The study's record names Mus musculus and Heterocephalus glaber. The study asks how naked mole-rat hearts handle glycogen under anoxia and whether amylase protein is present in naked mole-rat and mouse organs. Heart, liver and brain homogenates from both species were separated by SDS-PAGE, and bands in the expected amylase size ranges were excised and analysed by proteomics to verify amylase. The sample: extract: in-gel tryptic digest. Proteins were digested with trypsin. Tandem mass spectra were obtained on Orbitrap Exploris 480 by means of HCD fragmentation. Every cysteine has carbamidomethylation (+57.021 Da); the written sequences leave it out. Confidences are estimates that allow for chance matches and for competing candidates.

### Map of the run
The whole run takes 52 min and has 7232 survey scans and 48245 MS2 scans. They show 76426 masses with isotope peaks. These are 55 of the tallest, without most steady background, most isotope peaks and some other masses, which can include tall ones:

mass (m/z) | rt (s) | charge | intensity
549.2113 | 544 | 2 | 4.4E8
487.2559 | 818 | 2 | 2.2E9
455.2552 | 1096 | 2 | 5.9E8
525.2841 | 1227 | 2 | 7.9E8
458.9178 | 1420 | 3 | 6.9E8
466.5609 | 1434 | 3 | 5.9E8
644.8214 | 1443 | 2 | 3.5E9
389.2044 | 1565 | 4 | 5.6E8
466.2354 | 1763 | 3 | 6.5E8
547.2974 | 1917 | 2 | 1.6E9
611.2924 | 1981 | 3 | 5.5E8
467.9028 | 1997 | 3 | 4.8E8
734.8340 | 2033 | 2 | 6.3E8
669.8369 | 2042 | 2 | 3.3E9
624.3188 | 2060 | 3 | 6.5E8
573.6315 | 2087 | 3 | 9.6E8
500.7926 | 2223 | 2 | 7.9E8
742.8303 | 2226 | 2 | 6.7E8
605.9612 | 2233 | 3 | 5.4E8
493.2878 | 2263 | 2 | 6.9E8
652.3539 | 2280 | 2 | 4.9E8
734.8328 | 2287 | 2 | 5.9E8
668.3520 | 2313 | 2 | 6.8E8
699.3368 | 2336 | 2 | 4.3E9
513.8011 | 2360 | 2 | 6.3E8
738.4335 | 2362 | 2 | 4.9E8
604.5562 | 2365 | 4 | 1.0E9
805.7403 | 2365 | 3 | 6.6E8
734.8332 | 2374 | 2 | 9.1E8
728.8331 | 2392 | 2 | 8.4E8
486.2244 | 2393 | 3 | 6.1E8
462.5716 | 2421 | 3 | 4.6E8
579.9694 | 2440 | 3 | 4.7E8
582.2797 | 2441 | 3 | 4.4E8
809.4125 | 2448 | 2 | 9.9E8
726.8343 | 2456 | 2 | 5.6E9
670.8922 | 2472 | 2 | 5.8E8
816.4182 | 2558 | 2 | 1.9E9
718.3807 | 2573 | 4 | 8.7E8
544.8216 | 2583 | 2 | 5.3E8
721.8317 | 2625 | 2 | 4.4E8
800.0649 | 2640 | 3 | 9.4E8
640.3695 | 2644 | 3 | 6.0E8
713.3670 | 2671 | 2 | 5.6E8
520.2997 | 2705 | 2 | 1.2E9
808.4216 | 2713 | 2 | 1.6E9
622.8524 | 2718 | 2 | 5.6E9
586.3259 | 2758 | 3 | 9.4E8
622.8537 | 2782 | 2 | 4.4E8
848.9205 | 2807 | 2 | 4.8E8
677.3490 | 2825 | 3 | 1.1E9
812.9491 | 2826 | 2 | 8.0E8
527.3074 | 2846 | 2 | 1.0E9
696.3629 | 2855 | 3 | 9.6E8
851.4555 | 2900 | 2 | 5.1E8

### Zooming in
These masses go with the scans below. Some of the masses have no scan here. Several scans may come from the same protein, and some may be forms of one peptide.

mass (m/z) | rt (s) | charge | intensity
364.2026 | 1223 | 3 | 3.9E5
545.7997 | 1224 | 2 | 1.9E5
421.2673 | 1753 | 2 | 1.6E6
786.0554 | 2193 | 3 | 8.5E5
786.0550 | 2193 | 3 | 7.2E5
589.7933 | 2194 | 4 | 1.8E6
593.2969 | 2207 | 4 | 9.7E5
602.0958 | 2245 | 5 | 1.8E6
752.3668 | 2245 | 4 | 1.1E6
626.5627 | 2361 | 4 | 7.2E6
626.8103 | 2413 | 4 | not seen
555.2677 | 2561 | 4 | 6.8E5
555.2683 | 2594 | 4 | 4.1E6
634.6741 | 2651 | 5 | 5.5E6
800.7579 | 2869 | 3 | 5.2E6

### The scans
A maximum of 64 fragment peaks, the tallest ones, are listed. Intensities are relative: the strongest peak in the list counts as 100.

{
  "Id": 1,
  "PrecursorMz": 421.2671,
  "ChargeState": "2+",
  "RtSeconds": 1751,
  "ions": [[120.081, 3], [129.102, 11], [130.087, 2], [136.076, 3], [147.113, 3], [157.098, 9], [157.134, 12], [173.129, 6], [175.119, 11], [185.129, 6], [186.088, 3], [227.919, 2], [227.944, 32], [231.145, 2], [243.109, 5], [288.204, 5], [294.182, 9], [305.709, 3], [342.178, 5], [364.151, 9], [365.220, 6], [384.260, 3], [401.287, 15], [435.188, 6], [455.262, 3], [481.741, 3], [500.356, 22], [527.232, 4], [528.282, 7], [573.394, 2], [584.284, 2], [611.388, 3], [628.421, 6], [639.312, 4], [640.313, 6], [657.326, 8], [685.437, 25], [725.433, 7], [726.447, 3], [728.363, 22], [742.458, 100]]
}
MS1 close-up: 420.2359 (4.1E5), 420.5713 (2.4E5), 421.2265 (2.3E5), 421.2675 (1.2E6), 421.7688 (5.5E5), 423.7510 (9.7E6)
Possible identities:
1. VGGQVLLR 99%
Labelled peaks: [(742.458, "y7"), (685.437, "y6"), (500.356, "y4"), (401.287, "y3"), (175.119, "y1"), (129.102, "a2"), (157.098, "b2"), (725.433, "y7-NH3"), (628.421, "y5"), (342.178, "b4"), (288.204, "y2"), (243.109, "GGQ internal"), (384.260, "y3-NH3"), (186.088, "GQ internal"), (611.388, "y5-NH3")]

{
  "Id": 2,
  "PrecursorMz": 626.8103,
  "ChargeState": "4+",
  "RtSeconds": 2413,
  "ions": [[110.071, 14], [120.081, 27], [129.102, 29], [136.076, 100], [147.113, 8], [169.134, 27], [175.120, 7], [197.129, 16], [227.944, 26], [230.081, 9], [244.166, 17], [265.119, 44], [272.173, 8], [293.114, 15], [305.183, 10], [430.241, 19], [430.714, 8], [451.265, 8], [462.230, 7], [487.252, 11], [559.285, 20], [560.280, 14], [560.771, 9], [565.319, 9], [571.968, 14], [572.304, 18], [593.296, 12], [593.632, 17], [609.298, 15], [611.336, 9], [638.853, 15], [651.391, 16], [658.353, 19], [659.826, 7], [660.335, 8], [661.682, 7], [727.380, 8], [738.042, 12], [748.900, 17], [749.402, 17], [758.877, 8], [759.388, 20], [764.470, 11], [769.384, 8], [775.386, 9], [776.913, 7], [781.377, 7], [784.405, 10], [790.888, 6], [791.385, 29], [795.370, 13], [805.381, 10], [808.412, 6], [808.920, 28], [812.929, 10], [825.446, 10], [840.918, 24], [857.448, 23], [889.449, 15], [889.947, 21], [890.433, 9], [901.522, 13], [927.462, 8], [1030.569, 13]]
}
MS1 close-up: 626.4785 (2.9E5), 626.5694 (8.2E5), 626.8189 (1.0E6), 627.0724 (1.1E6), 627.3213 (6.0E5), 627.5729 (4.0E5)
Possible identities:
1. YETEKNN(+0.98)GAGYFVEHLAFKGTK 80%
2. YETEKN(+0.98)NGAGYFVEHLAFKGTK 15%
Positional isomers that this scan does not fully resolve.
Labelled peaks for the first candidate: [(136.076, "imm Y"), (265.119, "a2"), (129.102, "y1-H2O"), (120.081, "imm F"), (749.402, "y13++ iso1"), (748.900, "y13++"), (651.391, "y6"), (293.114, "b2"), (638.853, "y11++"), (110.071, "imm H"), (1030.569, "y9"), (901.522, "y8"), (738.042, "y20+++"), (764.470, "y7"), (305.183, "y3"), (784.405, "y14++"), (812.929, "y15++"), (565.319, "y10++"), (927.462, "y17++"), (147.113, "y1"), (451.265, "y8++")]

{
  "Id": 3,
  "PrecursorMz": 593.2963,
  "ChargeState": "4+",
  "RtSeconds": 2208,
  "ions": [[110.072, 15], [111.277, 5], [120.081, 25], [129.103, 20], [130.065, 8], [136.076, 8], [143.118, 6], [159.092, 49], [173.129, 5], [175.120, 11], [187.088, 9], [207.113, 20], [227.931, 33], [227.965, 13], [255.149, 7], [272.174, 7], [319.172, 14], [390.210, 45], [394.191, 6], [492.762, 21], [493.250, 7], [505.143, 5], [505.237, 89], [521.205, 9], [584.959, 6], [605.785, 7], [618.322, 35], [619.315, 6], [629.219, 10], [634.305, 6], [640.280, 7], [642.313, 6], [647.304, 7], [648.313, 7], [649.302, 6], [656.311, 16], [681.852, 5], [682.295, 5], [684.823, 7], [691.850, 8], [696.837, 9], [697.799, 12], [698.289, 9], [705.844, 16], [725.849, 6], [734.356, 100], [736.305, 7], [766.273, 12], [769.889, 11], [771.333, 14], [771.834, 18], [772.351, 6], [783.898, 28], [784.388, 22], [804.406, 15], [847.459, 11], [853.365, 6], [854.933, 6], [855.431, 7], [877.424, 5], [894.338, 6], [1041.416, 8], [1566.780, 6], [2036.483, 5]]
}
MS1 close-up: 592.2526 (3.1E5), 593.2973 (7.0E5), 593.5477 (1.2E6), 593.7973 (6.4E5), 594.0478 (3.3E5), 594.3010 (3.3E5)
Possible identities:
1. VASEHSAR(+14.02)PTCTVGVWIDAGSR 25%
2. VASE(+14.02)HSARPTCTVGVWIDAGSR 15%
3. something unlisted 60%
Positional isomers that this scan does not fully resolve.
Labelled peaks for the first candidate: [(734.356, "b14++"), (505.237, "y5"), (159.092, "imm W"), (390.210, "y4"), (618.322, "y6"), (783.898, "b15++"), (656.311, "b12++"), (705.844, "b13++"), (110.072, "imm H"), (804.406, "y7"), (319.172, "y3"), (175.120, "y1"), (696.837, "b13-H2O++"), (605.785, "b11++"), (647.304, "b12-H2O++"), (725.849, "b14-NH3++"), (143.118, "a2"), (584.959, "b16+++"), (1566.780, "b15"), (394.191, "y7-NH3++")]

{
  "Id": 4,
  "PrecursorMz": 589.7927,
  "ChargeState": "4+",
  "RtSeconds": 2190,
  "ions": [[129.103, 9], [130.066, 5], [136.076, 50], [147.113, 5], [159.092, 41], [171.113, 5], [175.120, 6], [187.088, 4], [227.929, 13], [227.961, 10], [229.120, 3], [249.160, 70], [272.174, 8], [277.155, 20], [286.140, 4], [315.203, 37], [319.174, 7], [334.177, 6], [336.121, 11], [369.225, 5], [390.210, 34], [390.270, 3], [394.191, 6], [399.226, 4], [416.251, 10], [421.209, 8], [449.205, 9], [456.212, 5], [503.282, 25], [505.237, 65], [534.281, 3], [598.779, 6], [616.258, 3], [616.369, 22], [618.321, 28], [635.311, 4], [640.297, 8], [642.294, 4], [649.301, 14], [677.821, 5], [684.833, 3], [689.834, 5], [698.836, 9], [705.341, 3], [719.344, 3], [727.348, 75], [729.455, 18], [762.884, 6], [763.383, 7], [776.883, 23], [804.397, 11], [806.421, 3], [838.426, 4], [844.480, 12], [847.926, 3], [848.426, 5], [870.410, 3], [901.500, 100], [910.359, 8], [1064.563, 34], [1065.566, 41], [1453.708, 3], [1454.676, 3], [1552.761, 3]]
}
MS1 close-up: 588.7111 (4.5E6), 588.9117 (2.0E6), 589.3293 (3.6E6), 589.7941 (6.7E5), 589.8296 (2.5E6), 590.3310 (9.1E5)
Possible identities:
1. VASEHSARPTCTVGVWIDAGSR 99%
Labelled peaks: [(727.348, "b14++"), (505.237, "y5"), (159.092, "imm W"), (390.210, "y4"), (618.321, "y6"), (776.883, "b15++"), (649.301, "b12++"), (804.397, "y7"), (698.836, "b13++"), (640.297, "b12-H2O++"), (319.174, "y3"), (175.120, "y1"), (394.191, "y7-NH3++"), (598.779, "b11++"), (171.113, "b2"), (689.834, "b13-H2O++"), (838.426, "b8"), (1552.761, "b15"), (1453.708, "b14")]
Looks chimeric with: IYGDIISTPAK (2+, m/z 589.33): y1 147.113, b2 277.155, y3 315.203, b3 334.177, y4 416.251, b4 449.205, y5 503.282, y6 616.369, y7 729.455, y8 844.480, y9 901.500, y10 1064.563

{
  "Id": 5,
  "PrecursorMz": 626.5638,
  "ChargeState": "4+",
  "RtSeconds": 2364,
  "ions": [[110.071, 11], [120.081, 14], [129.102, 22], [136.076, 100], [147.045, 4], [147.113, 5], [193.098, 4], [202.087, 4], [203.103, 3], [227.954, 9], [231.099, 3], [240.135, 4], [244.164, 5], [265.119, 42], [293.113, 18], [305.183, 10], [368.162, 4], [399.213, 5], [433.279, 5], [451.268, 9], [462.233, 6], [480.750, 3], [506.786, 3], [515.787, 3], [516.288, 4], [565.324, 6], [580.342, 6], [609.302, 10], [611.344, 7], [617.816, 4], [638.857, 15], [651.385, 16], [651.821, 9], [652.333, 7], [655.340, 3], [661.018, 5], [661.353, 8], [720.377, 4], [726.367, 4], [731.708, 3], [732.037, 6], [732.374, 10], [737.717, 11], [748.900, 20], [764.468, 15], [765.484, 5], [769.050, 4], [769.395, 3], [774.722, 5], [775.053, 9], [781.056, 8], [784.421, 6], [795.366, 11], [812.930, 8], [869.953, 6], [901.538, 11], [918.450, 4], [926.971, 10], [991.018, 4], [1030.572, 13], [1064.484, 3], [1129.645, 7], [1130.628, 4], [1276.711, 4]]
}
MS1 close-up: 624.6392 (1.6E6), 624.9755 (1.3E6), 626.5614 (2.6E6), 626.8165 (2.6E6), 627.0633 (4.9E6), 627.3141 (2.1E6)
Possible identities:
1. YETEKNNGAGYFVEHLAFKGTK 99%
Labelled peaks: [(136.076, "imm Y"), (265.119, "a2"), (129.102, "y1-H2O"), (748.900, "y13++"), (293.113, "b2"), (651.385, "y6"), (764.468, "y7"), (638.857, "y11++"), (120.081, "imm F"), (1030.572, "y9"), (901.538, "y8"), (110.071, "imm H"), (737.717, "y20+++"), (926.971, "y17++"), (305.183, "y3"), (451.268, "y8++"), (812.930, "y15++"), (661.353, "y18+++ iso1"), (1129.645, "y10"), (580.342, "y5"), (869.953, "y16++"), (784.421, "y14++"), (565.324, "y10++"), (147.113, "y1"), (433.279, "y4"), (661.018, "y18+++"), (368.162, "GYF internal"), (516.288, "y9++ iso1"), (918.450, "y17-NH3++"), (991.018, "y18++"), (1276.711, "y11"), (515.787, "y9++"), (506.786, "y9-H2O++"), (203.103, "ET-CO internal"), (231.099, "ET internal")]

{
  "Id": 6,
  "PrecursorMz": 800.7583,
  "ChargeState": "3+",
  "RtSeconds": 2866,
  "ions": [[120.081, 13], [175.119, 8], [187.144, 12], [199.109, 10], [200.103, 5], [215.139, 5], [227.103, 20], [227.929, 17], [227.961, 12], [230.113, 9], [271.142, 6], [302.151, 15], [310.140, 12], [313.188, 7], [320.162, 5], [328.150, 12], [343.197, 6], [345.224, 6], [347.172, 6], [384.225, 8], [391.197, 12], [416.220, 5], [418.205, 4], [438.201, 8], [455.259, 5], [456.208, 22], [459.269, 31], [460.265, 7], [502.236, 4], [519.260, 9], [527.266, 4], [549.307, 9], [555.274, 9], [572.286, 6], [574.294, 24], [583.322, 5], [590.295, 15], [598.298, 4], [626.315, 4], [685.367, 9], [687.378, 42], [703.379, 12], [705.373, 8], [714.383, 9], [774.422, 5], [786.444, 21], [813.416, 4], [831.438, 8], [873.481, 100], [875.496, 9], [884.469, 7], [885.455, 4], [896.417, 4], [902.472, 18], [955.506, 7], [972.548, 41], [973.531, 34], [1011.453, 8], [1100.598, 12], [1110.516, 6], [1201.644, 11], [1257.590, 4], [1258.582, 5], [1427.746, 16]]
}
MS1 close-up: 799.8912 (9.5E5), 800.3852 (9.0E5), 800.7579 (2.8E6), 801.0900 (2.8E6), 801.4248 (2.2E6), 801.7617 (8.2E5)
Possible identities:
1. ATFAQALQAAPETQVSVLDNGLR 99%
Labelled peaks: [(873.481, "y8"), (687.378, "y6"), (972.548, "y9"), (459.269, "y4"), (574.294, "y5"), (456.208, "PETQ internal"), (786.444, "y7"), (227.103, "PE internal"), (902.472, "b9"), (1427.746, "y13"), (302.151, "b3-H2O"), (590.295, "b6"), (120.081, "imm F"), (1100.598, "y10"), (328.150, "PET internal"), (391.197, "b4"), (703.379, "b7"), (310.140, "PET-H2O internal"), (1201.644, "y11"), (199.109, "PE-CO internal"), (230.113, "TQ internal"), (685.367, "b7-H2O"), (714.383, "y13++"), (555.274, "PETQV internal"), (519.260, "b5"), (705.373, "y13-H2O++"), (831.438, "b8"), (175.119, "y1"), (384.225, "AQAL internal"), (313.188, "QAL internal"), (884.469, "b9-H2O"), (955.506, "b10-H2O"), (271.142, "AQA internal"), (347.172, "FAQ internal"), (572.286, "b6-H2O"), (345.224, "y3"), (320.162, "b3"), (200.103, "AQ internal"), (502.236, "b5-NH3"), (813.416, "b8-H2O"), (885.455, "b9-NH3")]

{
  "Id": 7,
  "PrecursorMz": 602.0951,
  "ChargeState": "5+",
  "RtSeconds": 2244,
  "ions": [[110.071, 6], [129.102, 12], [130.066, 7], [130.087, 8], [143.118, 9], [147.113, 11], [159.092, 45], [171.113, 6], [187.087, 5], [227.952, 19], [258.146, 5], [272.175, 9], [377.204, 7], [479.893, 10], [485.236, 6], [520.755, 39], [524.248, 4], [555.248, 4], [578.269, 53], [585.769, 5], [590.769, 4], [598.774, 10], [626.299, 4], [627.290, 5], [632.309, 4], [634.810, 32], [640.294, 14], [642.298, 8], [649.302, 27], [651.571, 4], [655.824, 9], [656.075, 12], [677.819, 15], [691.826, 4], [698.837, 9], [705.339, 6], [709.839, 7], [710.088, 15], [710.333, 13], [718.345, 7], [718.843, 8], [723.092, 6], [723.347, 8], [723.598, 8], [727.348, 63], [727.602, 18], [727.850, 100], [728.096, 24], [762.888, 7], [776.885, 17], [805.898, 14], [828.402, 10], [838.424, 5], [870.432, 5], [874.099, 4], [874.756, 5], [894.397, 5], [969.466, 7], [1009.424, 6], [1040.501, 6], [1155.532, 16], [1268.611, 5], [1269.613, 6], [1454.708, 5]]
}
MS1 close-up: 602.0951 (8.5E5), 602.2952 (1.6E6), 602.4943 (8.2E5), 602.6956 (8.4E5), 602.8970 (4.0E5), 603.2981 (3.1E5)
Compared with scan 4, this peptide measures about 650.30 Da heavier. The peaks in common include scan 4's b2, b8, b11++, b12++, b13++, b14++ and b15++. Shifted by that mass: scan 4's y3 to 969.466 (y8 here), y4 to 1040.501 (y9 here), y5 to 1155.532 (y10 here), y6 to 1268.611 (y11 here), y7 to 1454.708 (y12 here).
Possible identities:
1. VASEHSARPTCTVGVWIDAGSRYETEK 99%
Labelled peaks: [(727.850, "y12++"), (727.348, "b14++"), (578.269, "y10++"), (159.092, "imm W"), (520.755, "y9++"), (634.810, "y11++"), (649.302, "b12++"), (776.885, "b15++"), (1155.532, "y10"), (805.898, "y14++"), (640.294, "b12-H2O++"), (129.102, "y1-H2O"), (147.113, "y1"), (598.774, "b11++"), (828.402, "y22+++"), (143.118, "a2"), (698.837, "b13++"), (130.087, "y1-NH3"), (718.843, "b14-NH3++"), (718.345, "b14-H2O++"), (969.466, "y8"), (377.204, "y3"), (110.071, "imm H"), (171.113, "b2"), (1040.501, "y9"), (485.236, "y8++"), (1269.613, "y11 iso1"), (838.424, "b8"), (258.146, "b3"), (1268.611, "y11"), (1454.708, "y12"), (524.248, "b5"), (874.099, "y23+++"), (626.299, "y11-NH3++")]

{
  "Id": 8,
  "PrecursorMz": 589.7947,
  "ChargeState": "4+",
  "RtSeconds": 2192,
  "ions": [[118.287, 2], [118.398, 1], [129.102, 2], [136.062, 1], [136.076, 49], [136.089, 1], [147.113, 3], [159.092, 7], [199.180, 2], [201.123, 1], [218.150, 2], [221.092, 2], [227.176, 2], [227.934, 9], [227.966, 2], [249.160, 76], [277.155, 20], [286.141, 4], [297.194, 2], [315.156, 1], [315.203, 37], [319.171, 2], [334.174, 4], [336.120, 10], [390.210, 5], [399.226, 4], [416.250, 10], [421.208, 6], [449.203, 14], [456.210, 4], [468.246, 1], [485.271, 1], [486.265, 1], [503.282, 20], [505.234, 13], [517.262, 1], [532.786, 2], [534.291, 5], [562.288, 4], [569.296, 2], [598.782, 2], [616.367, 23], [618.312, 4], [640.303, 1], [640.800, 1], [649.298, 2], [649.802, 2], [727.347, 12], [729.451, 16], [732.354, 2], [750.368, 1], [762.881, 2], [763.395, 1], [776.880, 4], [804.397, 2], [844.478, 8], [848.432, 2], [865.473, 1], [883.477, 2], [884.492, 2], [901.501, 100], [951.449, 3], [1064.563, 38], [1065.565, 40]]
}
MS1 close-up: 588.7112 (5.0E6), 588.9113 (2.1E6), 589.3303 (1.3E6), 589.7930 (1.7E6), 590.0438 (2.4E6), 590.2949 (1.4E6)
Same precursor as scan 4 and at about the same time. The peaks in common include that scan's b12++, b14++, b15++, y3, y4, y5, y6 and y7.
Possible identities:
1. VASEHSARPTCTVGVWIDAGSR 90%
Labelled peaks: [(505.234, "y5"), (727.347, "b14++"), (159.092, "imm W"), (390.210, "y4"), (618.312, "y6"), (776.880, "b15++"), (649.802, "b12++ iso1"), (804.397, "y7"), (319.171, "y3"), (649.298, "b12++"), (598.782, "b11++"), (640.800, "b12-NH3++"), (468.246, "b9++"), (640.303, "b12-H2O++")]
Looks chimeric with: IYGDIISTPAK (2+, m/z 589.33): y1 147.113, y2 218.150, b2 277.155, y3 315.203, b3 334.174, y4 416.250, b4 449.203, y5 503.282, b5 562.288, y6 616.367, y7 729.451, y8 844.478, y9 901.501, y10 1064.563

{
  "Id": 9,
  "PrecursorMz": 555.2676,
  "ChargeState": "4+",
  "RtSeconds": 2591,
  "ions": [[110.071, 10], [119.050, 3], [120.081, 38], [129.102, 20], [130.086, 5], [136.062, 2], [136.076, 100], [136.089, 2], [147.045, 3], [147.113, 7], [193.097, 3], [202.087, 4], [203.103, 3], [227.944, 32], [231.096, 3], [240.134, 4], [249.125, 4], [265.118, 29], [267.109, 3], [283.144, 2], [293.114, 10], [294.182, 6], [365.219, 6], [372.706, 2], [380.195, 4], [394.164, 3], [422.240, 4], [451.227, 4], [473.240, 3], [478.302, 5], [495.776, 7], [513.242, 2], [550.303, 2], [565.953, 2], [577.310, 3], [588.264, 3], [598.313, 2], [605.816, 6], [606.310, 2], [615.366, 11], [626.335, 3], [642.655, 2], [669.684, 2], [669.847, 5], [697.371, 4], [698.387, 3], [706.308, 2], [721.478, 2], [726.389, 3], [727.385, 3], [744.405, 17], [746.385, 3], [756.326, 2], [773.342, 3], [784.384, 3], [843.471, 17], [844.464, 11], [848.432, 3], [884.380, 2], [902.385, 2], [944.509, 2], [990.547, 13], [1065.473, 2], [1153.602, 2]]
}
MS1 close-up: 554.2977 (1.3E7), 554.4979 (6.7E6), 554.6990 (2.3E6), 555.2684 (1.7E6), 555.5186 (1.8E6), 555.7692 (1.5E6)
Compared with scan 5, this peptide measures about 285.18 Da lighter. Shared peaks include that scan's b2 and y1. Shifted by that mass, divided by the ion's charge: scan 5's y17++ to 784.384 (y14++ here), y18++ to 848.432 (y15++ here), y18+++ to 565.953 (y15+++ here), y20+++ to 642.655 (y17+++ here).
Possible identities:
1. YETEKNN(+0.98)GAGYFVEHLAFK 80%
2. YETEKN(+0.98)NGAGYFVEHLAFK 15%
Positional isomers that this scan does not fully resolve.
Labelled peaks for the first candidate: [(136.076, "imm Y"), (120.081, "imm F"), (265.118, "a2"), (129.102, "y1-H2O"), (744.405, "y6"), (843.471, "y7"), (990.547, "y8"), (615.366, "y5"), (293.114, "b2"), (110.071, "imm H"), (147.113, "y1"), (495.776, "y8++"), (365.219, "y3"), (294.182, "y2"), (605.816, "y10++"), (478.302, "y4"), (669.847, "y12++"), (130.086, "y1-NH3"), (422.240, "y7++"), (380.195, "EHL internal"), (231.096, "ET internal"), (848.432, "y15++"), (784.384, "y14++"), (267.109, "EH internal"), (577.310, "y9++"), (727.385, "y6-NH3"), (473.240, "TEKN internal"), (203.103, "ET-CO internal"), (394.164, "b3"), (726.389, "y6-H2O"), (1153.602, "y9"), (565.953, "y15+++"), (642.655, "y17+++"), (372.706, "y6++")]

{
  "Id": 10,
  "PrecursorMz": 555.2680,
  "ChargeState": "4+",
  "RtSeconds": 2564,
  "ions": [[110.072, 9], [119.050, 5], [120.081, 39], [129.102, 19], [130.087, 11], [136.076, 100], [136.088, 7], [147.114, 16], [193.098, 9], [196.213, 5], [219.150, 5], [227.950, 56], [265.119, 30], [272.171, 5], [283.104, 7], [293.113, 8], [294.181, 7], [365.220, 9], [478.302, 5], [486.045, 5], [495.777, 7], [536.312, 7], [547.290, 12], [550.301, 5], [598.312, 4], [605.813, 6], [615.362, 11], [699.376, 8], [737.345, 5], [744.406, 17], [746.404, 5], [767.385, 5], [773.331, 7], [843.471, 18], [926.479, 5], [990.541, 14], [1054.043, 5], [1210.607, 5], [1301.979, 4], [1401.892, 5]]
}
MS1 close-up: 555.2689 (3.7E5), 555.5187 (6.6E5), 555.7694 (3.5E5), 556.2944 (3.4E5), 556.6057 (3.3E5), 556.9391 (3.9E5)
Possible identities:
1. YETEKNN(+0.98)GAGYFVEHLAFK 75%
2. YETEKN(+0.98)NGAGYFVEHLAFK 15%
Labelled peaks for the first candidate: [(136.076, "imm Y"), (120.081, "imm F"), (265.119, "a2"), (129.102, "y1-H2O"), (843.471, "y7"), (744.406, "y6"), (147.114, "y1"), (990.541, "y8"), (130.087, "y1-NH3"), (615.362, "y5"), (110.072, "imm H"), (365.220, "y3"), (293.113, "b2"), (294.181, "y2"), (495.777, "y8++"), (605.813, "y10++"), (1210.607, "y10"), (478.302, "y4")]

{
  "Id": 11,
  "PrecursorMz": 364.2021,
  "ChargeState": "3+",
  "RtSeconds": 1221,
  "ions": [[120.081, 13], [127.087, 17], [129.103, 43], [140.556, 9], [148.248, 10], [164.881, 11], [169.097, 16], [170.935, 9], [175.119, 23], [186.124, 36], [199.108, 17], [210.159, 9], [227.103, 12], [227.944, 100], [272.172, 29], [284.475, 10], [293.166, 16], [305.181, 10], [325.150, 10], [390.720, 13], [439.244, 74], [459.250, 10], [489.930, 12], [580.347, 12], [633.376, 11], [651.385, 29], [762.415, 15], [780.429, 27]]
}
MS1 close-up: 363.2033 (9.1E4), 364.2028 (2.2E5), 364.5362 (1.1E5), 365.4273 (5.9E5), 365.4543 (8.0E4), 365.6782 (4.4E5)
Possible identities:
1. NVPEAFKGTK 95%
Labelled peaks: [(439.244, "y8++"), (129.103, "y1-H2O"), (186.124, "a2"), (651.385, "y6"), (780.429, "y7"), (199.108, "PE-CO internal"), (293.166, "y8+++"), (762.415, "y7-H2O"), (120.081, "imm F"), (390.720, "y7++"), (227.103, "PE internal"), (580.347, "y5"), (633.376, "y6-H2O"), (305.181, "y3")]

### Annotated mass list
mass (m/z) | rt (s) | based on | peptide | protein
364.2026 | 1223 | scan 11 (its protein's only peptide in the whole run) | NVPEAFKGTK | Wbp2 (rests on one peptide)
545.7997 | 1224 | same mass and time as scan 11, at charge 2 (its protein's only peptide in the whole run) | NVPEAFKGTK | Wbp2 (rests on one peptide)
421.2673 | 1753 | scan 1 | VGGQVLLR | Cytochrome b-c1 complex subunit 1, mitochondrial (G5AVL7)
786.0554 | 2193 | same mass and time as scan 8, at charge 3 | VASEHSARPTCTVGVWIDAGSR | Cytochrome b-c1 complex subunit 1, mitochondrial (G5AVL7)
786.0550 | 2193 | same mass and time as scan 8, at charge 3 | VASEHSARPTCTVGVWIDAGSR | Cytochrome b-c1 complex subunit 1, mitochondrial (G5AVL7)
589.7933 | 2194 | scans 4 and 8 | VASEHSARPTCTVGVWIDAGSR | Cytochrome b-c1 complex subunit 1, mitochondrial (G5AVL7)
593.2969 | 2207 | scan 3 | VASEHSAR(+14.02)PTCTVGVWIDAGSR (only a guess) | Cytochrome b-c1 complex subunit 1, mitochondrial (G5AVL7), if the peptide is right
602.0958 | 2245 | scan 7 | VASEHSARPTCTVGVWIDAGSRYETEK | Cytochrome b-c1 complex subunit 1, mitochondrial (G5AVL7)
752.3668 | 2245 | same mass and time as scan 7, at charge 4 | VASEHSARPTCTVGVWIDAGSRYETEK | Cytochrome b-c1 complex subunit 1, mitochondrial (G5AVL7)
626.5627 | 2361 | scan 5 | YETEKNNGAGYFVEHLAFKGTK | Cytochrome b-c1 complex subunit 1, mitochondrial (G5AVL7)
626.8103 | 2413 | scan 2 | YETEKNN(+0.98)GAGYFVEHLAFKGTK (site uncertain) | Cytochrome b-c1 complex subunit 1, mitochondrial (G5AVL7)
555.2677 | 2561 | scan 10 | YETEKNN(+0.98)GAGYFVEHLAFK (uncertain) | Cytochrome b-c1 complex subunit 1, mitochondrial (G5AVL7)
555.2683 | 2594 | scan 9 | YETEKNN(+0.98)GAGYFVEHLAFK (site uncertain) | Cytochrome b-c1 complex subunit 1, mitochondrial (G5AVL7)
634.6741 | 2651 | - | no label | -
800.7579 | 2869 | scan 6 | ATFAQALQAAPETQVSVLDNGLR | Cytochrome b-c1 complex subunit 1, mitochondrial (G5AVL7)

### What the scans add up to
- Scans 1, 2, 4, 5, 6, 7, 8, 9 and 10: 6 peptides of Cytochrome b-c1 complex subunit 1, mitochondrial (LOC101719627, G5AVL7, Heterocephalus glaber). These scans cover residues 12-19 and 36-102 of its 480 residues. Scan 3 may belong here too.